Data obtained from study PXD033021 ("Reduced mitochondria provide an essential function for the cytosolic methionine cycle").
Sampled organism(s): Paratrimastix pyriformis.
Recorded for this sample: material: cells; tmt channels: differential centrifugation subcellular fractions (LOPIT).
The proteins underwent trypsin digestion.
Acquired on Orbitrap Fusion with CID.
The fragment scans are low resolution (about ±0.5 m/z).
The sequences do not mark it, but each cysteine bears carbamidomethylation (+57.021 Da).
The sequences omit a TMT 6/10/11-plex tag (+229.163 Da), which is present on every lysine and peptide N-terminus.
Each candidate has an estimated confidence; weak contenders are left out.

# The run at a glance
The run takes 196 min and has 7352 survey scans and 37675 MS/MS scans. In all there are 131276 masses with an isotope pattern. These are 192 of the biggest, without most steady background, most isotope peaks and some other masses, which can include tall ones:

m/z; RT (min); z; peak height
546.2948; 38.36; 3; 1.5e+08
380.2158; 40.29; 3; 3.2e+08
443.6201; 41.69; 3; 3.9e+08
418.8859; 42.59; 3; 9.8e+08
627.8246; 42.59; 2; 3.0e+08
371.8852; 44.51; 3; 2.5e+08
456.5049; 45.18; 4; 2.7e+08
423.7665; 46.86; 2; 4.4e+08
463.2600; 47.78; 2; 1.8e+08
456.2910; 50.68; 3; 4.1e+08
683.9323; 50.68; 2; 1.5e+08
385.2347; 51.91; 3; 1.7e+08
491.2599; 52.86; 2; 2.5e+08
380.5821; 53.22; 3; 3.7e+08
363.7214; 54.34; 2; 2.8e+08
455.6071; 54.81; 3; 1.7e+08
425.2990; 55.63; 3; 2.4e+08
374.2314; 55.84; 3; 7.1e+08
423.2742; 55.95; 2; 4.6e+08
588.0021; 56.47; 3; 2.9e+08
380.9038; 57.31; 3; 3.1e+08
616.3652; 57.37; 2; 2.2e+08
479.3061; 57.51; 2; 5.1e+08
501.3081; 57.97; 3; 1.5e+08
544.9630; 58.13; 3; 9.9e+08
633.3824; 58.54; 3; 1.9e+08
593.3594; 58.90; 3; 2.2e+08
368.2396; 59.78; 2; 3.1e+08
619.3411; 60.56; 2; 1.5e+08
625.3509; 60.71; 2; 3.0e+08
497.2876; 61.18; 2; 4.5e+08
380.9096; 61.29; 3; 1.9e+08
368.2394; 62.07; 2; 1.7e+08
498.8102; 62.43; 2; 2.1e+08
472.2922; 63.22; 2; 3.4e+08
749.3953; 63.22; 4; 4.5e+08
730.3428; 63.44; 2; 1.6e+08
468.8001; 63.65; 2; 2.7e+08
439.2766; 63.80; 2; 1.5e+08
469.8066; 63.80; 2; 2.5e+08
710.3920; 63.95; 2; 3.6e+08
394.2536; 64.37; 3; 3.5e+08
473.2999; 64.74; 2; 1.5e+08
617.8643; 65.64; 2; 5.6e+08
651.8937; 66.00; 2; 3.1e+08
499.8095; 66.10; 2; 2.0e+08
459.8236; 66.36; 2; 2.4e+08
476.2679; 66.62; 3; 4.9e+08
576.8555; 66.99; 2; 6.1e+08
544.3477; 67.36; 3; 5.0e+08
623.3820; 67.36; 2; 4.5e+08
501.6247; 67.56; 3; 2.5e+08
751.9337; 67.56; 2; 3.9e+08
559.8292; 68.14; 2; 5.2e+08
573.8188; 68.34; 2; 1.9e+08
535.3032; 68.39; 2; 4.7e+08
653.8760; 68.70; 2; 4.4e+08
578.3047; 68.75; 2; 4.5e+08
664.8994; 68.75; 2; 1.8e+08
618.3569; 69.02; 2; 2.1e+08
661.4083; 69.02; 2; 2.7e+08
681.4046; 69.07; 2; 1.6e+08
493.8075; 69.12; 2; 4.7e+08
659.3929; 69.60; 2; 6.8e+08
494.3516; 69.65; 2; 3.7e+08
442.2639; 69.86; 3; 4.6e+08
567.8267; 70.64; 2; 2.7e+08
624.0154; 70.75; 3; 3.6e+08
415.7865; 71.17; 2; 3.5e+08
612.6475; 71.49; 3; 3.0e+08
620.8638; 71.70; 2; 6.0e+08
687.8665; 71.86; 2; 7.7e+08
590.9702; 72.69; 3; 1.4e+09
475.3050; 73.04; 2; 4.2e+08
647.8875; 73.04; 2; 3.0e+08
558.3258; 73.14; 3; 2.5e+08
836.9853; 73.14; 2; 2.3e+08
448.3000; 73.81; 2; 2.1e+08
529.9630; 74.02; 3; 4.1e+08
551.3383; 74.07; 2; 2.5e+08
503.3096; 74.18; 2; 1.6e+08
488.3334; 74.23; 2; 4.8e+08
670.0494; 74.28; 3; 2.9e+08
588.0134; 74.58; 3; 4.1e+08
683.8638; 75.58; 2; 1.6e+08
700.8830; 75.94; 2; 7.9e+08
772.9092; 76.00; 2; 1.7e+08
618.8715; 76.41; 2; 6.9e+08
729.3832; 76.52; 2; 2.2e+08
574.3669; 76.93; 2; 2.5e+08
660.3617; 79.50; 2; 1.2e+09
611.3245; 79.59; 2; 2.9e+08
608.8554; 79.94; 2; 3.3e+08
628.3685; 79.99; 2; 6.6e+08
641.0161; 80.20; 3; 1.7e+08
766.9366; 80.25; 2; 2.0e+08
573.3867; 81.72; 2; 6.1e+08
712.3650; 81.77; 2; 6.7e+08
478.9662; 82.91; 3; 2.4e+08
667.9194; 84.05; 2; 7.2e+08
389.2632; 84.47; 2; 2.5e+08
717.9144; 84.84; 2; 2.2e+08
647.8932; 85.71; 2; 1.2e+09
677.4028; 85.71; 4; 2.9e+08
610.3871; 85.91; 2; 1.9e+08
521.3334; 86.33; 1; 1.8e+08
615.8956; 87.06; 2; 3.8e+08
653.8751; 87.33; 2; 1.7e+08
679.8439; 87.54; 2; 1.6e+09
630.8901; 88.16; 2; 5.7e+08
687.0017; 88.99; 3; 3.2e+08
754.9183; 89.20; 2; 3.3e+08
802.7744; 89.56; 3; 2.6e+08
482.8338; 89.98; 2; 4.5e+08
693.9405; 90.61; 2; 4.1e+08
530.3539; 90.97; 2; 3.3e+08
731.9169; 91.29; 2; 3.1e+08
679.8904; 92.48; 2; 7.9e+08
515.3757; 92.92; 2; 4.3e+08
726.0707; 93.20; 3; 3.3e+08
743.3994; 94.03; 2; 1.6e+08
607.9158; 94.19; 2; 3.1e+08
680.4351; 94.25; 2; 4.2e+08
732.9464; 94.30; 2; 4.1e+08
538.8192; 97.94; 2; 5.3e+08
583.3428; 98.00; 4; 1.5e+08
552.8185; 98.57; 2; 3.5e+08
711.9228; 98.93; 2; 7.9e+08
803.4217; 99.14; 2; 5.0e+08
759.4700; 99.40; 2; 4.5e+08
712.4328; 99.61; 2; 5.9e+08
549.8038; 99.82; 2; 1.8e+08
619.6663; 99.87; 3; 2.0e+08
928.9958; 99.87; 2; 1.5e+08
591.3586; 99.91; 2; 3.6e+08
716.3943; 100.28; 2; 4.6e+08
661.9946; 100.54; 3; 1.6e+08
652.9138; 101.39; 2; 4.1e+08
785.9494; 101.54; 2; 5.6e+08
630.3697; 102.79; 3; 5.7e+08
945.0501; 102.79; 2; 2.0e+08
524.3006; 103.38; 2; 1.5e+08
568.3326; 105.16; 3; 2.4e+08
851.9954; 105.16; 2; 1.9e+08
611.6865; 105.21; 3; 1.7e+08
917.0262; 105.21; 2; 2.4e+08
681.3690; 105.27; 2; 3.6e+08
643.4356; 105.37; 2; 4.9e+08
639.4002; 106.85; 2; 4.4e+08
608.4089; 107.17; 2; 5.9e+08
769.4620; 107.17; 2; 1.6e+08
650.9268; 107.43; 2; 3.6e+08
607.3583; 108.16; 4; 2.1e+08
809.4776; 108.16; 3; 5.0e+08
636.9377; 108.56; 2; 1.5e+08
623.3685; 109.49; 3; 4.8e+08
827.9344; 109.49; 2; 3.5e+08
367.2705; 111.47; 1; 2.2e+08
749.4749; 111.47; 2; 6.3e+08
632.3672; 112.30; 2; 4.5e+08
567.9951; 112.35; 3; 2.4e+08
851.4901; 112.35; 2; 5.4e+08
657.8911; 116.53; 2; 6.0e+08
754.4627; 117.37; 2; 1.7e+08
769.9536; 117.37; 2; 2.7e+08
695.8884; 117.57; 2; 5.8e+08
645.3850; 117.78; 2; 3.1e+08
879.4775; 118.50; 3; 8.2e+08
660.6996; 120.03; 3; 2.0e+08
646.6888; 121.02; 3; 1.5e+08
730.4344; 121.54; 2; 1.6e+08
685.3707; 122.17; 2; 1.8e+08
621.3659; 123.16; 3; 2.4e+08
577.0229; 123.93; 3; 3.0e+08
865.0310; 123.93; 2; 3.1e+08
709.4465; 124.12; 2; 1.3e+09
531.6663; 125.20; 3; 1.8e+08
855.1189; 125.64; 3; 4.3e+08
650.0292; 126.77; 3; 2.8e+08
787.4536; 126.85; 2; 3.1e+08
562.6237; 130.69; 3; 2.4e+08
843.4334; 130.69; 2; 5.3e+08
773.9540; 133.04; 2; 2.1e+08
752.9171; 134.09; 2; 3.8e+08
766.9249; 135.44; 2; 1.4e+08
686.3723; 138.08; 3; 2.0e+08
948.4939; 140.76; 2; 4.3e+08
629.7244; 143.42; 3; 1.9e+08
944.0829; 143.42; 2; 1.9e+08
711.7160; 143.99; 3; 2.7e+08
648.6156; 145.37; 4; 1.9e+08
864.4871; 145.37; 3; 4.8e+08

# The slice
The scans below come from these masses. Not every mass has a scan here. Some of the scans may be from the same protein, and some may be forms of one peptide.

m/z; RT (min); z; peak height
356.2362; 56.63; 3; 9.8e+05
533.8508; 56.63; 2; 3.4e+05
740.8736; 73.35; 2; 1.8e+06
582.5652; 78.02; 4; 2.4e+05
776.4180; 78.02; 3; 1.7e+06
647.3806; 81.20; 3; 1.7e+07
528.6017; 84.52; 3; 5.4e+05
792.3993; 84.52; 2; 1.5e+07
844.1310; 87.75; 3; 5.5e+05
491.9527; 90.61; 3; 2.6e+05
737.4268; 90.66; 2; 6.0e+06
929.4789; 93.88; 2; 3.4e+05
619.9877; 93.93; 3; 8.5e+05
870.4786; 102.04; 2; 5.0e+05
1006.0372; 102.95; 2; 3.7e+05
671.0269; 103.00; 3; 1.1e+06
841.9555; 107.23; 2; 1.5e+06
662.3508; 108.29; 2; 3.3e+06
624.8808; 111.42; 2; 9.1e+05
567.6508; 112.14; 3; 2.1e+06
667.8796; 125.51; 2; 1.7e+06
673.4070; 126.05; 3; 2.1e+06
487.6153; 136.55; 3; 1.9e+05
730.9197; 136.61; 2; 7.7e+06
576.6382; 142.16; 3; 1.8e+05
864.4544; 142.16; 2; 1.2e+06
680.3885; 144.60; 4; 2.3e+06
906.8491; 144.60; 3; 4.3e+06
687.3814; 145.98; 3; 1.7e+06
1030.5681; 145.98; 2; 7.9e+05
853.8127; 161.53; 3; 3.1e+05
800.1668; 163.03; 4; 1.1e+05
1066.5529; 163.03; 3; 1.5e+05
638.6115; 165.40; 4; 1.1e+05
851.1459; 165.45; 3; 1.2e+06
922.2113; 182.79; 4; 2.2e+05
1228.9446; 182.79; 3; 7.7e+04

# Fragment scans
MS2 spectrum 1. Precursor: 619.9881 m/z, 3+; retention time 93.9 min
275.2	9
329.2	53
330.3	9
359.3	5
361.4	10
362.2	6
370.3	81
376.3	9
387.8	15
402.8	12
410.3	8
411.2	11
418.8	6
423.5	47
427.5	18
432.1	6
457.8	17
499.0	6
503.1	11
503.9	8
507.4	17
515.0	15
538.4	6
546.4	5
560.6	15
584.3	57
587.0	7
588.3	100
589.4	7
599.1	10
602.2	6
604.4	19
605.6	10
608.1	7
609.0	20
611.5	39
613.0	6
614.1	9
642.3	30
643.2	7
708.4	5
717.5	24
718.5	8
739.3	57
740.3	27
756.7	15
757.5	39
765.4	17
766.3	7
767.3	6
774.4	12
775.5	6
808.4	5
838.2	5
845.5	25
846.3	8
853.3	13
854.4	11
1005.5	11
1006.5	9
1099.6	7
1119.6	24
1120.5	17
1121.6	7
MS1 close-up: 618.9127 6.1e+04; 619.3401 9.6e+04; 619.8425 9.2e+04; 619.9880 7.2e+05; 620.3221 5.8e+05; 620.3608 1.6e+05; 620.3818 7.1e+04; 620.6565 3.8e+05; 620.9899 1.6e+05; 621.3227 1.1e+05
Fragment assignments: y6 642.3 | y7 739.3 | y7^2 370.3 | y8 853.3 | y8^2 427.5 | y9^2 507.4 | b3 604.4 | b4 717.5 | b5 774.4 | b6 845.5 | b7 1005.5 | b8 1119.6 | b8^2 560.6 | b9^2 609.0 | b5-17 757.5 | y3 or b1 329.2 | y14^2 or b12^2 765.4 | parent-18^3 614.1 | b3+i 605.6 | y6+i 643.2 | b4+i 718.5 | y7+i 740.3 | b5+i 775.5 | b6+i 846.3 | b7+i 1006.5 | b8+i 1120.5
Best hit: VQFIGACNPPTDPGR - very high
From: Dynein heavy chain, cytoplasmic (PAPYR_1884, A0ABQ8UVI2)

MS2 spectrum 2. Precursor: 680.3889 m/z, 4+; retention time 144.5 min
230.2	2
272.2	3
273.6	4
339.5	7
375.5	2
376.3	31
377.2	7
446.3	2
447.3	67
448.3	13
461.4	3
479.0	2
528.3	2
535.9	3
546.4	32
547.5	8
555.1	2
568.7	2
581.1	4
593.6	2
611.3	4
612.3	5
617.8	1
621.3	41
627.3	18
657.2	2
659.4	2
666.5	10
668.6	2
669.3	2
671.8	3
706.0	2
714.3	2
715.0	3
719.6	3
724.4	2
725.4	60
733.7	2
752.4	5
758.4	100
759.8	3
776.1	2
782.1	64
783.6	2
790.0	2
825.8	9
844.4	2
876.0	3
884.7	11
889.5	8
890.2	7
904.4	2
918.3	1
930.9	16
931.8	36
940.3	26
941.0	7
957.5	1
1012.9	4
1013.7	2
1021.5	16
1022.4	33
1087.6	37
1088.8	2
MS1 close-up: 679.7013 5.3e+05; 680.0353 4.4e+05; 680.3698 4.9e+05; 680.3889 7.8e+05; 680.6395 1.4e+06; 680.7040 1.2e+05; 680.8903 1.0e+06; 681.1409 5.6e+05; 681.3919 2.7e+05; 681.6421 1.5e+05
Fragment assignments: y1 376.3 | y2 447.3 | y3 546.4 | b11^2 733.7 | b12^2 790.0 | b13^2 825.8 | b14^2 889.5 | b15^2 940.3 | b16^2 1021.5 | b17^2 1087.6 | y3-18 528.3 | y4-18 659.4 | b15-18^2 930.9 | y9^2 or y14-18^3 627.3 | y1+i 377.2 | y2+i 448.3 | y3+i 547.5
Best hit: IVLPIGVDEYHIAQTYMVAK - very high
From: Dynein heavy chain, cytoplasmic (PAPYR_1884, A0ABQ8UVI2)

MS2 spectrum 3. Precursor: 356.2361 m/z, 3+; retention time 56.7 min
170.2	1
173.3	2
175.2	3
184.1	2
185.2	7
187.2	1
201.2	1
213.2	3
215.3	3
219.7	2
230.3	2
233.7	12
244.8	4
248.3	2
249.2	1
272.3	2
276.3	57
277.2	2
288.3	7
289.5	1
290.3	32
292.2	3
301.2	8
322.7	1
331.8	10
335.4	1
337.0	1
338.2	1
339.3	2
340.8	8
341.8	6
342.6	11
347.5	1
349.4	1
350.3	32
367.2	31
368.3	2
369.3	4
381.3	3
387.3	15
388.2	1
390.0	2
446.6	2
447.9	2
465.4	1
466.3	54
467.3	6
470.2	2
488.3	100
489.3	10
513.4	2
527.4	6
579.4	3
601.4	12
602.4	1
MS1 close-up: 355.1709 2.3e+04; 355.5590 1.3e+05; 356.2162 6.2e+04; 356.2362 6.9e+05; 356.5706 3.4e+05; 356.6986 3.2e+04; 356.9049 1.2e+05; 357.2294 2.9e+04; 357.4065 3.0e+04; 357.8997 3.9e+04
Fragment assignments: y1 175.2 | y2 288.3 | y3 387.3 | y4 488.3 | y4^2 244.8 | y5 601.4 | y5^2 301.2 | b1 367.2 | b1^2 184.1 | b2 466.3 | b2^2 233.7 | b3 579.4 | b3^2 290.3 | b4^2 340.8 | y3-18 369.3 | b4-18^2 331.8 | a1 339.3 | parent-18^3 350.3 | b1+i 368.3 | y3+i 388.2 | b2+i 467.3 | y4+i 489.3 | y5+i 602.4
Best hit: HVITVLR - very high
From: Dynein heavy chain, cytoplasmic (PAPYR_1884, A0ABQ8UVI2)

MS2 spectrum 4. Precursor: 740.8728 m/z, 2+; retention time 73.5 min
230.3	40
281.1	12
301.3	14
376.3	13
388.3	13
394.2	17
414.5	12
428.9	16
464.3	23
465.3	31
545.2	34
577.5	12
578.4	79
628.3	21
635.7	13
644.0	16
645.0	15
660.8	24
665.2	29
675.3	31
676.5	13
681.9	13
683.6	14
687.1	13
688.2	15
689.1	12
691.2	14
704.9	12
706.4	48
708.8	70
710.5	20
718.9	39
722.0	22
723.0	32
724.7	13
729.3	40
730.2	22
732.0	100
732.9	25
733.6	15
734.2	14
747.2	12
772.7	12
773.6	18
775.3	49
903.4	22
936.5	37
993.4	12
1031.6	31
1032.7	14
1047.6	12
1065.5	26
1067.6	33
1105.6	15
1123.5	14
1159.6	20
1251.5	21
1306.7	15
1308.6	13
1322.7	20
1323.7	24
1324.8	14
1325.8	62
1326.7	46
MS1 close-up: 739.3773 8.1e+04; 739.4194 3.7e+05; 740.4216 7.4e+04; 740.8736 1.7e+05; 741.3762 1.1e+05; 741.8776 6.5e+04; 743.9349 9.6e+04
Fragment assignments: y4 578.4 | y5 706.4 | y7 936.5 | y8 1065.5 | b4 775.3 | b5 903.4 | b6 1031.6 | b7 1159.6 | b8 1306.7 | b3-18 628.3 | a1 388.3 | parent-18^2 732.0 | b6+i 1032.7
Best hit: WETEQQQFR - high
From: Dynein heavy chain, cytoplasmic (PAPYR_1884, A0ABQ8UVI2)

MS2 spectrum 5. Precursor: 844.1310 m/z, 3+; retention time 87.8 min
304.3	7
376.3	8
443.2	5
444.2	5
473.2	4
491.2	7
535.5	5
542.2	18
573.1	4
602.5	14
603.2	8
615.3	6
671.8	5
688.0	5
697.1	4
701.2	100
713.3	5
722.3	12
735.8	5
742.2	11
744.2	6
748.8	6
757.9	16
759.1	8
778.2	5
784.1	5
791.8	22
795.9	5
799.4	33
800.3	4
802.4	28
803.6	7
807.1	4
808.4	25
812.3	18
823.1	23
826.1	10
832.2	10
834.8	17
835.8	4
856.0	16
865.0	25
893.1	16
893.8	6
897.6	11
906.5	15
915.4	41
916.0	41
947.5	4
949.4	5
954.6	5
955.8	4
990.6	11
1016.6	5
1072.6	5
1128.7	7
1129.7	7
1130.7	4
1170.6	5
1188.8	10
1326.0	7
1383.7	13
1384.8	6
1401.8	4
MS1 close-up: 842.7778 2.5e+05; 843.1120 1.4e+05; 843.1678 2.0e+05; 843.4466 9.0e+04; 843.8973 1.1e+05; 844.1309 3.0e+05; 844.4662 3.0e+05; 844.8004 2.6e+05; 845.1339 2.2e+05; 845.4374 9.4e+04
Fragment assignments: y1 376.3 | y2 491.2 | y4 701.2 | y5 802.4 | y7 1016.6 | b4 742.2 | b7^2 542.2 | b10^2 671.8 | b11^2 722.3 | b12^2 757.9 | b13^2 808.4 | b14^2 865.0 | y2-18 473.2 | y6-18 897.6 | y9-18 1170.6 | b12-18^2 748.8 | b13-18^2 799.4 | b14-18^2 856.0 | b15-18^2 906.5 | y6 or b15^2 915.4
Best hit: REINEPDTSATATLTPIDK - very high
From: Dynein heavy chain, cytoplasmic (PAPYR_1884, A0ABQ8UVI2)

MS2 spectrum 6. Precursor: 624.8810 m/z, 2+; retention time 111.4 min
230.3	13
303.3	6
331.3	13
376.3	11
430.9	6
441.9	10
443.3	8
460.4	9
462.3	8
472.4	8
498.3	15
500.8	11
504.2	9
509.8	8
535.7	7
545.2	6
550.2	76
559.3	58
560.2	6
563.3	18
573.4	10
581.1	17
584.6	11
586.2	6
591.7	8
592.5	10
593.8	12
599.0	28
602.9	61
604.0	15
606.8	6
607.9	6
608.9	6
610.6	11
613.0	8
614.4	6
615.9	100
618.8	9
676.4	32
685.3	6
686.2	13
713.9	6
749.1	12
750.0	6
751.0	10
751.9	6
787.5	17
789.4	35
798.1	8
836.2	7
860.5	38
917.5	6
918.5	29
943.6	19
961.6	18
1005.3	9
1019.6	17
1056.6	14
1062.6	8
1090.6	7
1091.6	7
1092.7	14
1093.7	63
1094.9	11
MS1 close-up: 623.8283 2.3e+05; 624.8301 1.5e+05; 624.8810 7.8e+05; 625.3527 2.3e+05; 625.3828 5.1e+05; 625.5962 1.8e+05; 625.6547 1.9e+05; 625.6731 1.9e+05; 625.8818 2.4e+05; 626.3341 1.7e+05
Fragment assignments: y4 460.4 | y5 573.4 | y7 787.5 | y8 918.5 | b1 331.3 | b2 462.3 | b3 563.3 | b4 676.4 | b5 789.4 | b6 860.5 | b7 961.6 | y4-17 443.3 | b3-18 545.2 | b7-18 943.6 | b8-18 1056.6 | a1 303.3 | parent-18^2 615.9
Best hit: TMTLLATLR - very high
From: Dynein heavy chain, cytoplasmic (PAPYR_1884, A0ABQ8UVI2)

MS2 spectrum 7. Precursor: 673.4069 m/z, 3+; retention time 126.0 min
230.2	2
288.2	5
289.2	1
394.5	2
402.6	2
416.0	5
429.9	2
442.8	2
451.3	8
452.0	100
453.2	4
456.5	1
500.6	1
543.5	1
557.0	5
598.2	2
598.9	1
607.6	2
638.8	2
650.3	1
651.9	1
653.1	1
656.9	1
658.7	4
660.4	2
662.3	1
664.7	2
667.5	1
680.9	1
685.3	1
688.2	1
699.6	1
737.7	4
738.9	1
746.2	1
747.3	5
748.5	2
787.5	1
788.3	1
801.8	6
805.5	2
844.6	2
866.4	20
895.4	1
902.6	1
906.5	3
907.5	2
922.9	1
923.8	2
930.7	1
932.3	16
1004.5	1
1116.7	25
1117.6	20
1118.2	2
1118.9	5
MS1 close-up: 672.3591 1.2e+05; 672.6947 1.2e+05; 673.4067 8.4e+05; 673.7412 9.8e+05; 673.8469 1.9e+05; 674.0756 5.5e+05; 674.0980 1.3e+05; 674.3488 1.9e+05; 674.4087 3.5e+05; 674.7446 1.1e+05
Fragment assignments: y2 288.2 | y7 906.5 | y9 1116.7 | b4^2 452.0 | b6^2 557.0 | b9^2 737.7 | b10^2 801.8 | b11^2 866.4 | y7+i 907.5 | y9+i 1117.6
Best hit: TVKDPITFLQEIR - very high
From: 26S proteasome non-ATPase regulatory subunit 13 A (PAPYR_327, A0ABQ8UW10)

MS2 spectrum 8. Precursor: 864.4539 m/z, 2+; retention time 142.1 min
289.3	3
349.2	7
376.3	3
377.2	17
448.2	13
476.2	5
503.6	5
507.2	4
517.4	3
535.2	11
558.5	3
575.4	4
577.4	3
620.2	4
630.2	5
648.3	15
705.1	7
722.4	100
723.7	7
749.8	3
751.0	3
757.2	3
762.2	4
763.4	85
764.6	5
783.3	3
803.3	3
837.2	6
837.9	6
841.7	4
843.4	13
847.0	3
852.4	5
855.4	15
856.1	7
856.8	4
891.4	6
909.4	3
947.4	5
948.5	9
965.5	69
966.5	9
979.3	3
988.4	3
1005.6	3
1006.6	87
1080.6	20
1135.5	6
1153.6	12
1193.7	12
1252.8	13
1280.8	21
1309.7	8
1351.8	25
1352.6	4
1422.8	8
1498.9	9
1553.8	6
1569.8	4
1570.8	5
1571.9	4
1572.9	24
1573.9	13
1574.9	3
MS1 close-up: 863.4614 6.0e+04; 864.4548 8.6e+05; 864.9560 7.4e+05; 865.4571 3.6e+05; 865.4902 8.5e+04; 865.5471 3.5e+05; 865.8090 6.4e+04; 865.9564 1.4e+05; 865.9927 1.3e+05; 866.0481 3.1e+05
Fragment assignments: y4 476.2 | y5 575.4 | y6 722.4 | y8 965.5 | y9 1080.6 | y10 1193.7 | y11 1280.8 | y12 1351.8 | b1 377.2 | b2 448.2 | b3 535.2 | b4 648.3 | b5 763.4 | b6 891.4 | b7 1006.6 | b8 1153.6 | b9 1252.8 | b10 1309.7 | b11 1422.8 | b12 1553.8 | y2-17 289.3 | y5-17 558.5 | y8-18 947.4 | y8-17 948.5 | b3-18 517.4 | b7-18 988.4 | b8-18 1135.5 | a1 349.2 | a3 507.2 | parent-18^2 855.4 | b5+i 764.6 | y8+i 966.5 | y12+i 1352.6
Best hit: FASIDQDFVGLMR - very high
From: Dynein heavy chain, cytoplasmic (PAPYR_1884, A0ABQ8UVI2)

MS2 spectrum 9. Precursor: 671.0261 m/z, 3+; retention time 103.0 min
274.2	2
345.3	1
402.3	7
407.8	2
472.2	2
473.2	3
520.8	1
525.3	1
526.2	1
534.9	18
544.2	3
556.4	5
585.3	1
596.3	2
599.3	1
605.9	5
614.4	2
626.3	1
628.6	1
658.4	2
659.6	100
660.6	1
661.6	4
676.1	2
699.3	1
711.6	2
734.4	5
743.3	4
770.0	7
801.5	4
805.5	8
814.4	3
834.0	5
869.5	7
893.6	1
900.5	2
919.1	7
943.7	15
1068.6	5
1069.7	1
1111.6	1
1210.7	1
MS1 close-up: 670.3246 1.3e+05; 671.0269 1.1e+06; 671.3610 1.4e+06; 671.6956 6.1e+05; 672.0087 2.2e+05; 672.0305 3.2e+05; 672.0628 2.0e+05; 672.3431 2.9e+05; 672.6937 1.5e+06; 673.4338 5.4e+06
Fragment assignments: y5 473.2 | y6 544.2 | y8 801.5 | y9 900.5 | y11 1068.6 | y11^2 534.9 | b5 743.3 | b6 814.4 | b7 943.7 | b9 1111.6 | b9^2 556.4 | b10 1210.7 | b10^2 605.9 | b12^2 734.4 | b13^2 770.0 | b14^2 805.5 | b15^2 834.0 | b16^2 869.5 | b17^2 919.1 | y11+i 1069.7
Best hit: AELAEAEPAVQEAAGAVR - very high
From: Dynein heavy chain, cytoplasmic (PAPYR_1884, A0ABQ8UVI2)

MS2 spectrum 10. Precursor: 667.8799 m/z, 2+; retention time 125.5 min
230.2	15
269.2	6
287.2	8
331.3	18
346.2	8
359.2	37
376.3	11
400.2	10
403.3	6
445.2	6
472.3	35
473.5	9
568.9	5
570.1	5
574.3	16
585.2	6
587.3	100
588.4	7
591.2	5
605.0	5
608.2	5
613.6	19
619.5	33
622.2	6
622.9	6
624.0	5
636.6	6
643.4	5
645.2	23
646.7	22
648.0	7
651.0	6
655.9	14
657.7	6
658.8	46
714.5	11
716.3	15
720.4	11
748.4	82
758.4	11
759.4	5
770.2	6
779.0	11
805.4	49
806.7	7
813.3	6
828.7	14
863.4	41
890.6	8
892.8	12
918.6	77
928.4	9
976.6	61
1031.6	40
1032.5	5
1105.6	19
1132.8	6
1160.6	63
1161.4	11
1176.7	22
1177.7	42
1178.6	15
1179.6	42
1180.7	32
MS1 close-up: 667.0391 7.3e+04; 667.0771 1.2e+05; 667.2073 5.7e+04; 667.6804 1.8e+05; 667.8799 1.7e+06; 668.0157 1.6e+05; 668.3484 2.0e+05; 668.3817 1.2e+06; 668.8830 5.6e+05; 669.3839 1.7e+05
Fragment assignments: y5 587.3 | y6 716.3 | y7 863.4 | y8 976.6 | b1 359.2 | b2 472.3 | b3 619.5 | b4 748.4 | b5 805.4 | b6 918.6 | b7 1031.6 | b8 1160.6 | y2-17 287.2 | y3-17 400.2 | a1 331.3 | a4 720.4 | parent-18^2 658.8 | b2+i 473.5 | y5+i 588.4 | b7+i 1032.5
Best hit: ELFEGLLER - very high
From: Dynein intermediate chain 2 (PAPYR_2224, A0ABQ8UPV8)

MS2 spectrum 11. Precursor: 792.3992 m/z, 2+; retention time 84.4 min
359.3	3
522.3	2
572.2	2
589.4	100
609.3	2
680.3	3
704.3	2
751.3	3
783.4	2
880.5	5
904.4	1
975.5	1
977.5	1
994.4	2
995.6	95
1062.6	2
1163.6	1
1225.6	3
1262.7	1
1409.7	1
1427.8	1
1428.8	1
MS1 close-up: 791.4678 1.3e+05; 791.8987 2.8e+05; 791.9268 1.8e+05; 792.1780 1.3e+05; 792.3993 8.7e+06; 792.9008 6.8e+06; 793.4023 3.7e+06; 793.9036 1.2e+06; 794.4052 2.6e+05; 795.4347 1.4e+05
Fragment assignments: y5 589.4 | y6 704.3 | y10 1062.6 | y11 1225.6 | b1 359.3 | b2 522.3 | b4 680.3 | b5 751.3 | b6 880.5 | b7 995.6 | b9 1163.6 | b10 1262.7 | b11 1409.7 | y5-17 572.2 | b7-18 977.5
Best hit: EYSAAEDPAVFR - very high
From: Dynein heavy chain, cytoplasmic (PAPYR_1884, A0ABQ8UVI2)

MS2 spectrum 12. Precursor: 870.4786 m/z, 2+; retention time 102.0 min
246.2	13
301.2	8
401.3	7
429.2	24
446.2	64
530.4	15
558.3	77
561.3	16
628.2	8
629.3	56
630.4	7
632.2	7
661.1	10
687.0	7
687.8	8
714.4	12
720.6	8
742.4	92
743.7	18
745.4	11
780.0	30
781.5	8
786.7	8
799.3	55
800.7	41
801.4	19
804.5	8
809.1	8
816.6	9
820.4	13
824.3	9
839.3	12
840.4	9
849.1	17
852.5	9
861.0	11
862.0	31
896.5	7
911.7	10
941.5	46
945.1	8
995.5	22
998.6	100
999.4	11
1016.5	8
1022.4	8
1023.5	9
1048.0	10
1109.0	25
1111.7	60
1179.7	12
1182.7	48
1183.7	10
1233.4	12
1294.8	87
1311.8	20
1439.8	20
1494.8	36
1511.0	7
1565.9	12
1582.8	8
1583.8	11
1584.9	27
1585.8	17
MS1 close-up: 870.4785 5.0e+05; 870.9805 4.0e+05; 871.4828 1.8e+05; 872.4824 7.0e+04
Fragment assignments: y2 246.2 | y4 446.2 | y5 561.3 | y6 632.2 | y7 745.4 | y9 941.5 | y10 998.6 | y11 1111.7 | y12 1182.7 | y13 1311.8 | y14 1439.8 | y14^2 720.6 | b1 301.2 | b2 429.2 | b3 558.3 | b4 629.3 | b5 742.4 | b6 799.3 | b7 896.5 | b8 995.5 | b10 1179.7 | b11 1294.8 | b13 1494.8 | b14 1565.9 | b6-18 781.5 | a2 401.3 | a3 530.4 | a5 714.4 | b4+i 630.4 | y10+i 999.4 | y12+i 1183.7
Best hit: AQEALGPVLADAEAR - very high
From: Dynein heavy chain, cytoplasmic (PAPYR_1884, A0ABQ8UVI2)

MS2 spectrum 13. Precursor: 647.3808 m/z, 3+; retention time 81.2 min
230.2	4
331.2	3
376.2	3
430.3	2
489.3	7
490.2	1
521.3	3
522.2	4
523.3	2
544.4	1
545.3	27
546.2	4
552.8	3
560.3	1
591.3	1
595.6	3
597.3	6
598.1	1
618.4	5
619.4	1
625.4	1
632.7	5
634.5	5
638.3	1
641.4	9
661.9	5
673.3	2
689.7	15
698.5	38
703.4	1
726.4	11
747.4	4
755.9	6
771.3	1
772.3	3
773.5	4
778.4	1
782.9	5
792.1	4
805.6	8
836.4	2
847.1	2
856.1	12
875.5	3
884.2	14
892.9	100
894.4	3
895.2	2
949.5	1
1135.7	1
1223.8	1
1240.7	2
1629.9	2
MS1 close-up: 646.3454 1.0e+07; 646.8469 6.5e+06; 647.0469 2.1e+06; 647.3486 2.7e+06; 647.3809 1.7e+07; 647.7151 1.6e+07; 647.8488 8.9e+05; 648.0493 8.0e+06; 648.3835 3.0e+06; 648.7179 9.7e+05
Fragment assignments: y1 376.2 | y2 489.3 | y3 618.4 | y4 747.4 | y5^2 552.8 | y6^2 634.5 | y7^2 698.5 | y8^2 755.9 | y9^2 805.6 | b1 331.2 | b2 430.3 | b3 545.3 | b5 836.4 | b6^2 597.3 | b7^2 661.9 | b8^2 726.4 | b9^2 782.9 | y7-18^2 or y7-17^2 689.7 | parent-18^3 641.4 | y2+i 490.2 | b3+i 546.2 | y3+i 619.4
Best hit: TVDQYKEELK - very high
From: 26S proteasome non-ATPase regulatory subunit 13 A (PAPYR_327, A0ABQ8UW10)

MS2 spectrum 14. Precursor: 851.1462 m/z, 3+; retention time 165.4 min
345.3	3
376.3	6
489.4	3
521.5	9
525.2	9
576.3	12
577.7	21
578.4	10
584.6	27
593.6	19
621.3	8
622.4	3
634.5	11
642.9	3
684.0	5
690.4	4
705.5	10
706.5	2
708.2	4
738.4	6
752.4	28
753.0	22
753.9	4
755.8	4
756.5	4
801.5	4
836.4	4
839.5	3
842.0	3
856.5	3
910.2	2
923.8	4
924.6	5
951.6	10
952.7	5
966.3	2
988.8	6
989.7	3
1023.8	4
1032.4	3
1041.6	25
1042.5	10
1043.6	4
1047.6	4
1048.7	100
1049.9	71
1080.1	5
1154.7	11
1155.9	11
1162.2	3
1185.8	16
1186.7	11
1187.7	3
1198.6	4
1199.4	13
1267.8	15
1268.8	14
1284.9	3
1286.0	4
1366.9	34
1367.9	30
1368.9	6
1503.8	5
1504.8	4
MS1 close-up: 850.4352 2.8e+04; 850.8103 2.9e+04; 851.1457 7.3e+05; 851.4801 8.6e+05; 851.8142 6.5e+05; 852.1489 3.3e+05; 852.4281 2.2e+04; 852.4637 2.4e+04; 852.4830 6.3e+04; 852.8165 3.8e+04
Fragment assignments: y1 376.3 | y2 489.4 | y3 576.3 | y4 705.5 | y6 951.6 | y7 1048.7 | y7^2 525.2 | y8 1185.8 | y9 1284.9 | y9^2 642.9 | y15^2 966.3 | y16^2 1047.6 | b1 345.3 | b3 621.3 | b7 1041.6 | b7^2 521.5 | b8 1154.7 | b9 1267.8 | b10 1366.9 | b10^2 684.0 | b11 1503.8 | b11^2 752.4 | b15^2 988.8 | y8^2 or a3 593.6 | b3+i 622.4 | y4+i 706.5 | y6+i 952.7 | b7+i 1042.5 | y7+i 1049.9 | y8+i 1186.7 | b9+i 1268.8 | b10+i 1367.9 | b11+i 1504.8
Best hit: DLYSFGELLVHPVFESLK - very high
From: 26S proteasome non-ATPase regulatory subunit 13 A (PAPYR_327, A0ABQ8UW10)

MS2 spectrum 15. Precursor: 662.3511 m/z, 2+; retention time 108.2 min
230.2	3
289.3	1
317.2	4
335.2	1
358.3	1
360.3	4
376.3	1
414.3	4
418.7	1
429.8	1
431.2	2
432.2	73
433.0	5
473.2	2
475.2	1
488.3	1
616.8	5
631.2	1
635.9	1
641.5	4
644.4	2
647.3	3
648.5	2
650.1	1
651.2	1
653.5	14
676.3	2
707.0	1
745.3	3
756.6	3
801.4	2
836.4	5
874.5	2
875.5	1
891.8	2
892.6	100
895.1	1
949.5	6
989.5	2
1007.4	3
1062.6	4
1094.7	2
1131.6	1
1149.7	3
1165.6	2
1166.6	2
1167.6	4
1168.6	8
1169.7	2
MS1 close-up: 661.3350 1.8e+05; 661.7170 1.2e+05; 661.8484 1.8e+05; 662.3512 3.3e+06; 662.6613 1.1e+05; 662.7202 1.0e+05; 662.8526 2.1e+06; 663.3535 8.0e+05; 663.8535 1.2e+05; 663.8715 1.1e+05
Fragment assignments: y7 892.6 | y8 1007.4 | b1 317.2 | b2 432.2 | b4 676.3 | b5 836.4 | b6 949.5 | b7 1062.6 | b8 1149.7 | b2-18 414.3 | parent-18^2 653.5 | b2+i 433.0
Best hit: SDPFCILSR - very high
From: Nicotinic receptor-associated protein 1 (PAPYR_5634, A0ABQ8ULT5)

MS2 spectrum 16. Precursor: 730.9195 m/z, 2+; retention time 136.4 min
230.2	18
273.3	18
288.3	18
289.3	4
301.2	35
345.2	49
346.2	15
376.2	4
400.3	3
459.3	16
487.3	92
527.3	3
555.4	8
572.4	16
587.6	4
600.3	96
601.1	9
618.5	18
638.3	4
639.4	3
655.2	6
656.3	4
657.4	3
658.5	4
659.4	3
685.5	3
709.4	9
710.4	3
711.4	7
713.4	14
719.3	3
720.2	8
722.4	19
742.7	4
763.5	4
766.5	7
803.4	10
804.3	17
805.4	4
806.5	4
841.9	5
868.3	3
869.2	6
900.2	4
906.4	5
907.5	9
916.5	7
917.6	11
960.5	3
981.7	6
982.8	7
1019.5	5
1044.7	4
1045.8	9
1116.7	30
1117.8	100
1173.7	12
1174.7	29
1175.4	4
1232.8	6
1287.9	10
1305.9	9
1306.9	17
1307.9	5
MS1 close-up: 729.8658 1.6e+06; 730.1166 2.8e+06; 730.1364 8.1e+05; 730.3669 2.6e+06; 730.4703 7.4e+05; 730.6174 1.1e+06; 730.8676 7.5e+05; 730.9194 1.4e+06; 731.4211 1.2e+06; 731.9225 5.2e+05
Against scan 7, this peptide measures about 557.37 Da lighter. Shared peaks include that scan's y2, y7 and y9.
Fragment assignments: y2 288.3 | y5 658.5 | y7 906.4 | y8 1019.5 | y9 1116.7 | b1 345.2 | b3 555.4 | b5 803.4 | b6 916.5 | b7 1044.7 | b8 1173.7 | y3-17 400.3 | b4-18 638.3
Best hit: DPITFLQEIR - very high
From: 26S proteasome non-ATPase regulatory subunit 13 A (PAPYR_327, A0ABQ8UW10)

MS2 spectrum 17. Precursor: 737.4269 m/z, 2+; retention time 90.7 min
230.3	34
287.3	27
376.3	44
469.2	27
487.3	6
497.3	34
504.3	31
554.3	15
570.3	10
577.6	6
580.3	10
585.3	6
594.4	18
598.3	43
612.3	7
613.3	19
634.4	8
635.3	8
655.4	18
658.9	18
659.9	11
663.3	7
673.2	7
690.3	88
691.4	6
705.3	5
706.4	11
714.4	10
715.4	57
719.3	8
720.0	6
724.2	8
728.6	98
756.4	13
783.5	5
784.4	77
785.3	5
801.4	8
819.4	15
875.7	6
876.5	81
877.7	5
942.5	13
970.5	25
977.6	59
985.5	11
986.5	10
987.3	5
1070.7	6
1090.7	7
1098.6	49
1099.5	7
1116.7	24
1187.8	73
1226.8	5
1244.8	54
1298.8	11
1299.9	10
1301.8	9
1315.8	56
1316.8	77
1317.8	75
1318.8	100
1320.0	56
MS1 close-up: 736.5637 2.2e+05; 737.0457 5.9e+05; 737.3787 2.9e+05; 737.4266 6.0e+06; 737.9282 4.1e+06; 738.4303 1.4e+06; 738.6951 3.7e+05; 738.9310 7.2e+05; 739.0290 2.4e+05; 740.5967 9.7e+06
Fragment assignments: y1 376.3 | y2 504.3 | y3 690.3 | y4 819.4 | y5 876.5 | y6 977.6 | y7 1090.7 | y8 1187.8 | y8^2 594.4 | b1 287.3 | b3 497.3 | b4 598.3 | b5 655.4 | b6 784.4 | b7 970.5 | b8 1098.6 | y2-17 487.3 | y4-18 801.4 | y8-18^2 585.3 | b4-18 580.3 | a3 469.2 | a8 1070.7 | parent-18^2 728.6 | y3+i 691.4 | b6+i 785.3 | y5+i 877.7 | b8+i 1099.5
Best hit: GPLTGEWQK - very high
From: Dynein heavy chain, cytoplasmic (PAPYR_1884, A0ABQ8UVI2)

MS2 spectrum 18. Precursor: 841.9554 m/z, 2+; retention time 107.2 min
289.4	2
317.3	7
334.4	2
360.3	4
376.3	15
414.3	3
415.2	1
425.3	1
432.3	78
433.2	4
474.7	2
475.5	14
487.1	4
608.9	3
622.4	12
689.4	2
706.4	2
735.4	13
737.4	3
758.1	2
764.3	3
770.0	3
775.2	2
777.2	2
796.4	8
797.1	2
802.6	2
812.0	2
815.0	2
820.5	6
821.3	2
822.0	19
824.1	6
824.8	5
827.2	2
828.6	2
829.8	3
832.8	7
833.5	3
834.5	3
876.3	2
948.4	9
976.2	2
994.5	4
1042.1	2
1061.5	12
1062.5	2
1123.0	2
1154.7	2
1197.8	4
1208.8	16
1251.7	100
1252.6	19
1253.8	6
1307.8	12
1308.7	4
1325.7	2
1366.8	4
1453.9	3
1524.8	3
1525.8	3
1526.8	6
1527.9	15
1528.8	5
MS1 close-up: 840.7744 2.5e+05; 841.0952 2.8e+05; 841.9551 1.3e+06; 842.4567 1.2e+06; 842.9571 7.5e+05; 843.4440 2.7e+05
Fragment assignments: y1 376.3 | y2 475.5 | y3 622.4 | y4 735.4 | y6 994.5 | y8 1251.7 | y9 1366.8 | b1 317.3 | b2 432.3 | b6 948.4 | b7 1061.5 | b8 1208.8 | b9 1307.8 | b2-18 414.3 | b2+i 433.2 | b7+i 1062.5 | y8+i 1252.6 | b9+i 1308.7
Best hit: SDPCCVLFVK - very high
From: Nicotinic receptor-associated protein 1 (PAPYR_5634, A0ABQ8ULT5)

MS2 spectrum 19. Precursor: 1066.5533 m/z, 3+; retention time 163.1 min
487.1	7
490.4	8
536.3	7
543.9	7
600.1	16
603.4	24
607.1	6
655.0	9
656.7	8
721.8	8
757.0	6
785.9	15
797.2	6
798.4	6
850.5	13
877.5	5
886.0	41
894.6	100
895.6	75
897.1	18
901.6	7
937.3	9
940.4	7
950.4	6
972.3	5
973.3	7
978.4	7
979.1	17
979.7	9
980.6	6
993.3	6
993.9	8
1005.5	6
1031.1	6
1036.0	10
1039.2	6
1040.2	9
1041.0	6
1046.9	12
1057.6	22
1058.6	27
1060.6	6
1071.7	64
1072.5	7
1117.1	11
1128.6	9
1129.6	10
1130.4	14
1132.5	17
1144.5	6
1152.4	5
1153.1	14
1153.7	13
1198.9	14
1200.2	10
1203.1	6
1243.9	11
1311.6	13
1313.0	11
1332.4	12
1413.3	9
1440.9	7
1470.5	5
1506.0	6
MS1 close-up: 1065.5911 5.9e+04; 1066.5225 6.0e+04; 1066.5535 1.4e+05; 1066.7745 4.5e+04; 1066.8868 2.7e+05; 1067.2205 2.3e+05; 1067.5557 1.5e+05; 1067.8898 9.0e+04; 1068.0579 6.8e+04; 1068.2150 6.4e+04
Fragment assignments: y2 536.3 | y5 894.6 | y6 1057.6 | y7 1128.6 | b2 490.4 | b3 603.4 | b6 901.6 | b9 1198.9 | b9^2 600.1 | b11 1440.9 | b12^2 785.9 | b16^2 1036.0 | y5-17 877.5
Best hit: M[Oxidation]ILPSNALLLEEEAWNAYPNFCK - very high
From: Dynein heavy chain, cytoplasmic (PAPYR_1884, A0ABQ8UVI2)

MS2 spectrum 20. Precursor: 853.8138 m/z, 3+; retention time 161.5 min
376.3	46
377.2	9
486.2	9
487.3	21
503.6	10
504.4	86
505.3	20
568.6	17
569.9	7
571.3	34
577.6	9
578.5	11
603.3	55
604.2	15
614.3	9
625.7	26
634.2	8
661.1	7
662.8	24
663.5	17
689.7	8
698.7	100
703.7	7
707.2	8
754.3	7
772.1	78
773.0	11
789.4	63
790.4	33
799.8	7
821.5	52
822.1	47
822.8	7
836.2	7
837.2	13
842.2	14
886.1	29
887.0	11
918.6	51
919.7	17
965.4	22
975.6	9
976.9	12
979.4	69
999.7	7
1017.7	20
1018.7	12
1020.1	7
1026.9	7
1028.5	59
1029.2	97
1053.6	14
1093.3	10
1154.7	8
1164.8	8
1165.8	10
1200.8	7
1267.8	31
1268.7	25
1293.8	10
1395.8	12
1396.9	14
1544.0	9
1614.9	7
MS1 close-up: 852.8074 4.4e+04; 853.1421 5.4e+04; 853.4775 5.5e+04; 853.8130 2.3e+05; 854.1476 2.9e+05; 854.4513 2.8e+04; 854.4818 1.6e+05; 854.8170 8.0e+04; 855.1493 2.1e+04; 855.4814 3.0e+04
Fragment assignments: y1 376.3 | y2 504.4 | y3 603.3 | y4 789.4 | y5 918.6 | y6 1017.7 | y7 1164.8 | y10^2 703.7 | y11^2 754.3 | b3 571.3 | b8 1053.6 | b9 1154.7 | b10 1267.8 | b10^2 634.2 | b11^2 662.8 | b12 1395.8 | b12^2 698.7 | b13^2 772.1 | b14^2 821.5 | b15^2 886.1 | b16^2 979.4 | b17^2 1028.5 | y2-17 487.3 | y6-18 999.7 | b7-17 965.4 | y1+i 377.2 | y2+i 505.3 | y3+i 604.2 | y4+i 790.4 | y5+i 919.7 | y6+i 1018.7 | b10+i 1268.7
Best hit: VEIPQEGATLGAFVEWVQK - very high
From: Dynein heavy chain, cytoplasmic (PAPYR_1884, A0ABQ8UVI2)

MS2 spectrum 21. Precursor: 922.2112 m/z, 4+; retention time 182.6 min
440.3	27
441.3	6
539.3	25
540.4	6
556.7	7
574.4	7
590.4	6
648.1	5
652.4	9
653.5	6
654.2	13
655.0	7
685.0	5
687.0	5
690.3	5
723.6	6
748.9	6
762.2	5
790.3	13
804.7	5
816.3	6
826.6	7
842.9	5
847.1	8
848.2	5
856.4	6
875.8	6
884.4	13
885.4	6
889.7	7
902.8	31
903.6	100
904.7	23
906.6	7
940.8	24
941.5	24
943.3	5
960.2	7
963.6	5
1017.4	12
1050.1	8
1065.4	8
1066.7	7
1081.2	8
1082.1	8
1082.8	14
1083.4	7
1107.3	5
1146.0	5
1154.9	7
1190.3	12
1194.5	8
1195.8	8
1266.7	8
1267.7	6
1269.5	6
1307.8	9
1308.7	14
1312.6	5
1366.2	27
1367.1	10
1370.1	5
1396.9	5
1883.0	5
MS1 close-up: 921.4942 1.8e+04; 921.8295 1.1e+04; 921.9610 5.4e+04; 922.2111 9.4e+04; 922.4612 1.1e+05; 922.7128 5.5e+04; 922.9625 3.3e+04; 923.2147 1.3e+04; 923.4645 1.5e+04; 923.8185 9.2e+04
Fragment assignments: y4 440.3 | y5 539.3 | y6 652.4 | y7 723.6 | y14 1396.9 | y18^2 902.8 | y20^2 1017.4 | y22^2 1146.0 | b4 590.4 | b6 790.3 | b9 1065.4 | b10 1194.5 | b15^2 884.4 | b16^2 940.8 | y13-17 1308.7 | b11 or y13-18 1307.8 | y4+i 441.3 | y5+i 540.4
Best hit: DSGTAEGAFELSEEDLPDPVAAESMALALVPAPR as its M+1 isotope - high
From: Dynein heavy chain, cytoplasmic (PAPYR_1884, A0ABQ8UVI2)

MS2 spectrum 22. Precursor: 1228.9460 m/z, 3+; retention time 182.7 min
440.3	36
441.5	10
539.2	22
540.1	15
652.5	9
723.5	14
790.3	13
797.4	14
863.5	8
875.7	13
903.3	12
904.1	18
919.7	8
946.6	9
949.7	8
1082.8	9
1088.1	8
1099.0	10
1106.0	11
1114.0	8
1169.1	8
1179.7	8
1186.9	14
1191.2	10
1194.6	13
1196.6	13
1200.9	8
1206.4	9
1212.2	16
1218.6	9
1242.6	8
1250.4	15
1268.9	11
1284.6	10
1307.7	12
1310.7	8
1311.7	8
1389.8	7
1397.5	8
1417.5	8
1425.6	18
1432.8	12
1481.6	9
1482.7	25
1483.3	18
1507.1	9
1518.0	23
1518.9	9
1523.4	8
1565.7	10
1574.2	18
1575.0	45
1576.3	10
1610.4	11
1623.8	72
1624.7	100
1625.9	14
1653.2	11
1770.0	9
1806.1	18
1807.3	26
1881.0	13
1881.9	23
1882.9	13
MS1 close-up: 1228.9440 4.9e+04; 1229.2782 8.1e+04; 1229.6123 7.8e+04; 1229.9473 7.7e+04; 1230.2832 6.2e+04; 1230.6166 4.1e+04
Fragment assignments: y4 440.3 | y5 539.2 | y6 652.5 | y7 723.5 | y18^2 903.3 | y25^2 1310.7 | b6 790.3 | b10 1194.6 | b16 1881.0 | b25^2 1389.8 | b26^2 1425.6 | b27^2 1481.6 | b29^2 1574.2 | y16-18 1575.0 | a14 1624.7 | b11 or y13-18 1307.7
Best hit: DSGTAEGAFELSEEDLPDPVAAESMALALVPAPR - high
From: Dynein heavy chain, cytoplasmic (PAPYR_1884, A0ABQ8UVI2)

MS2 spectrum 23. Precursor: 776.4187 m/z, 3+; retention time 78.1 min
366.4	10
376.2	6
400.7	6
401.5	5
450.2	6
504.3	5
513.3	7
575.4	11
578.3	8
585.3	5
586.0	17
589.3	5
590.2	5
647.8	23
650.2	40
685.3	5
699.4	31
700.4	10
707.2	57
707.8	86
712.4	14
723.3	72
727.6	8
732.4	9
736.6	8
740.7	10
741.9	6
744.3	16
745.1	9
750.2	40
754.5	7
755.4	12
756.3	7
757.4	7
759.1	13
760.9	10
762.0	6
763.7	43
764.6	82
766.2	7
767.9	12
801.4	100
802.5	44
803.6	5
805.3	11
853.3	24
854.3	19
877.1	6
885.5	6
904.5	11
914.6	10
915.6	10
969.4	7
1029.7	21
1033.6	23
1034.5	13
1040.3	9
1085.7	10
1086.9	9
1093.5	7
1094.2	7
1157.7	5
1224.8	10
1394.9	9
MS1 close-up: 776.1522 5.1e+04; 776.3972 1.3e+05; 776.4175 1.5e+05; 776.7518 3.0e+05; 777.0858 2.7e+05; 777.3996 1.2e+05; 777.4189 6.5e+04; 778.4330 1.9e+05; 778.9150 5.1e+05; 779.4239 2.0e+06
Fragment assignments: y1 376.2 | y2 504.3 | y3 575.4 | y5 801.4 | y6 914.6 | y7 1029.7 | y8 1157.7 | y9^2 647.8 | y10^2 712.4 | b3 578.3 | b5 805.3 | b6 904.5 | b7 1033.6 | b8^2 586.0 | b9^2 650.2 | b10^2 707.8 | b11^2 763.7 | b13^2 877.1 | y5+i 802.5 | b7+i 1034.5
Best hit: NYAVQVEHQDIPEAQK - very high
From: Dynein intermediate chain 2 (PAPYR_2224, A0ABQ8UPV8)

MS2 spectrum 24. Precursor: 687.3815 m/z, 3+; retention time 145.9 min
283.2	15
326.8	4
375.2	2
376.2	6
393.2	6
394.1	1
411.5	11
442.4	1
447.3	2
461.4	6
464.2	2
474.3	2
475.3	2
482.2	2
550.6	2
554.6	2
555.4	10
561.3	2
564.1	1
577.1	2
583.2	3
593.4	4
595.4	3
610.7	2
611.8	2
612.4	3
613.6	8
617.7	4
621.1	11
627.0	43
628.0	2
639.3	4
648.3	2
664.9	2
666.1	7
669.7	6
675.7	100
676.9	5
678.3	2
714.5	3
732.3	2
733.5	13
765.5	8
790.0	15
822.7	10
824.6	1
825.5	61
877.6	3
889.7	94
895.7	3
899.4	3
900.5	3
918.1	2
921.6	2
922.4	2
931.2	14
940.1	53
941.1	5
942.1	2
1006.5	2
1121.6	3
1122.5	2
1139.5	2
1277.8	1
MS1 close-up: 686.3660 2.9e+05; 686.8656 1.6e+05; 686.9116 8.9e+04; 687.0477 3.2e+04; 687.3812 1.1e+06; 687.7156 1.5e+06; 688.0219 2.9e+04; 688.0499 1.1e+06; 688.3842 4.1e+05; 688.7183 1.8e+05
Relative to scan 2, this peptide measures about 658.40 Da lighter. Shared peaks include scan 2's b11^2, b12^2, b13^2, b14^2 and b15^2.
Fragment assignments: y2 283.2 | y3 411.5 | y4 482.2 | y5 595.4 | y7 895.7 | y9 1139.5 | b3 555.4 | b5 765.5 | b6 822.7 | b7 921.6 | b11^2 733.5 | b12^2 790.0 | b13^2 825.5 | b14^2 889.7 | b15^2 940.1 | y3-18 393.2 | y6-18 714.5 | y7-18 877.6 | y9-18 1121.6 | y9-18^2 561.3 | y11-18^2 639.3 | b15-18^2 931.2 | y3-18+i 394.1 | y9-18+i 1122.5
Best hit: IVLPIGVDEYHIAQTY - very high
From: Dynein heavy chain, cytoplasmic (PAPYR_1884, A0ABQ8UVI2)

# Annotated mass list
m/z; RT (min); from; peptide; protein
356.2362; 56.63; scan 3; HVITVLR; Dynein heavy chain, cytoplasmic (A0ABQ8UVI2)
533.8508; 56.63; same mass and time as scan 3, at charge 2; HVITVLR; Dynein heavy chain, cytoplasmic (A0ABQ8UVI2)
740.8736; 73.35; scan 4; WETEQQQFR; Dynein heavy chain, cytoplasmic (A0ABQ8UVI2)
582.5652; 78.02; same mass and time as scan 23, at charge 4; NYAVQVEHQDIPEAQK; Dynein intermediate chain 2 (A0ABQ8UPV8)
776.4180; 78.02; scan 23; NYAVQVEHQDIPEAQK; Dynein intermediate chain 2 (A0ABQ8UPV8)
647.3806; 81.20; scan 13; TVDQYKEELK; 26S proteasome non-ATPase regulatory subunit 13 A (A0ABQ8UW10)
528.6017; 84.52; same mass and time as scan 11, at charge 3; EYSAAEDPAVFR; Dynein heavy chain, cytoplasmic (A0ABQ8UVI2)
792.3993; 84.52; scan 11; EYSAAEDPAVFR; Dynein heavy chain, cytoplasmic (A0ABQ8UVI2)
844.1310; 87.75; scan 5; REINEPDTSATATLTPIDK; Dynein heavy chain, cytoplasmic (A0ABQ8UVI2)
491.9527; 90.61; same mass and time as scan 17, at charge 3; GPLTGEWQK; Dynein heavy chain, cytoplasmic (A0ABQ8UVI2)
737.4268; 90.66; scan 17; GPLTGEWQK; Dynein heavy chain, cytoplasmic (A0ABQ8UVI2)
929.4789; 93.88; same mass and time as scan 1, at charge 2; VQFIGACNPPTDPGR; Dynein heavy chain, cytoplasmic (A0ABQ8UVI2)
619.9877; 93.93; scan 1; VQFIGACNPPTDPGR; Dynein heavy chain, cytoplasmic (A0ABQ8UVI2)
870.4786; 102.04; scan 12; AQEALGPVLADAEAR; Dynein heavy chain, cytoplasmic (A0ABQ8UVI2)
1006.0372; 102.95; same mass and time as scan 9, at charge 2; AELAEAEPAVQEAAGAVR; Dynein heavy chain, cytoplasmic (A0ABQ8UVI2)
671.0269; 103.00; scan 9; AELAEAEPAVQEAAGAVR; Dynein heavy chain, cytoplasmic (A0ABQ8UVI2)
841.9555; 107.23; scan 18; SDPCCVLFVK; Nicotinic receptor-associated protein 1 (A0ABQ8ULT5)
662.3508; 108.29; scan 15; SDPFCILSR; Nicotinic receptor-associated protein 1 (A0ABQ8ULT5)
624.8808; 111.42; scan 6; TMTLLATLR; Dynein heavy chain, cytoplasmic (A0ABQ8UVI2)
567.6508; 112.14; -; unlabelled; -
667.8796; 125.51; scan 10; ELFEGLLER; Dynein intermediate chain 2 (A0ABQ8UPV8)
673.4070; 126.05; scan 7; TVKDPITFLQEIR; 26S proteasome non-ATPase regulatory subunit 13 A (A0ABQ8UW10)
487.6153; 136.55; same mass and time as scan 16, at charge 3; DPITFLQEIR; 26S proteasome non-ATPase regulatory subunit 13 A (A0ABQ8UW10)
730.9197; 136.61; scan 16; DPITFLQEIR; 26S proteasome non-ATPase regulatory subunit 13 A (A0ABQ8UW10)
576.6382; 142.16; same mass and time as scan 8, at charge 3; FASIDQDFVGLMR; Dynein heavy chain, cytoplasmic (A0ABQ8UVI2)
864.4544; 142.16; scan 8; FASIDQDFVGLMR; Dynein heavy chain, cytoplasmic (A0ABQ8UVI2)
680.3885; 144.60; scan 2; IVLPIGVDEYHIAQTYMVAK; Dynein heavy chain, cytoplasmic (A0ABQ8UVI2)
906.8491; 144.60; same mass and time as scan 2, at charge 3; IVLPIGVDEYHIAQTYMVAK; Dynein heavy chain, cytoplasmic (A0ABQ8UVI2)
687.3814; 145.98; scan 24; IVLPIGVDEYHIAQTY; Dynein heavy chain, cytoplasmic (A0ABQ8UVI2)
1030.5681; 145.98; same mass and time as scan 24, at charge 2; IVLPIGVDEYHIAQTY; Dynein heavy chain, cytoplasmic (A0ABQ8UVI2)
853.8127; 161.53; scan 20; VEIPQEGATLGAFVEWVQK; Dynein heavy chain, cytoplasmic (A0ABQ8UVI2)
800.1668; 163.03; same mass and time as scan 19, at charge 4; M[Oxidation]ILPSNALLLEEEAWNAYPNFCK; Dynein heavy chain, cytoplasmic (A0ABQ8UVI2)
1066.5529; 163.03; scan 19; M[Oxidation]ILPSNALLLEEEAWNAYPNFCK; Dynein heavy chain, cytoplasmic (A0ABQ8UVI2)
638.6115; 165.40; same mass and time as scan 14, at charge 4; DLYSFGELLVHPVFESLK; 26S proteasome non-ATPase regulatory subunit 13 A (A0ABQ8UW10)
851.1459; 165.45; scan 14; DLYSFGELLVHPVFESLK; 26S proteasome non-ATPase regulatory subunit 13 A (A0ABQ8UW10)
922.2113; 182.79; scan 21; DSGTAEGAFELSEEDLPDPVAAESMALALVPAPR as its M+1 isotope; Dynein heavy chain, cytoplasmic (A0ABQ8UVI2)
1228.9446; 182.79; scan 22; DSGTAEGAFELSEEDLPDPVAAESMALALVPAPR; Dynein heavy chain, cytoplasmic (A0ABQ8UVI2)

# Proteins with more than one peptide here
- Scans 1, 2, 3, 4, 5, 6, 8, 9, 11, 12, 17, 19, 20, 21, 22 and 24: 15 peptides of Dynein heavy chain, cytoplasmic (PAPYR_1884, A0ABQ8UVI2). These scans cover residues 55-73, 483-489, 1533-1545, 1760-1774, 2622-2630, 2748-2762, 3341-3358, 3511-3519, 4368-4386, 4438-4471, 4818-4837, 4883-4905, 4962-4973 and 4980-4988 of its 5169 residues.
- Scans 7, 13, 14 and 16: 4 peptides of 26S proteasome non-ATPase regulatory subunit 13 A (PAPYR_327, A0ABQ8UW10). These scans cover residues 67-79, 203-220 and 245-254 of its 835 residues.
- Scans 10 and 23: 2 peptides of Dynein intermediate chain 2 (PAPYR_2224, A0ABQ8UPV8). These scans cover residues 74-89 and 594-602 of its 670 residues.
- Scans 15 and 18: 2 peptides of Nicotinic receptor-associated protein 1 (PAPYR_5634, A0ABQ8ULT5). These scans cover residues 42-51 and 191-199 of its 568 residues.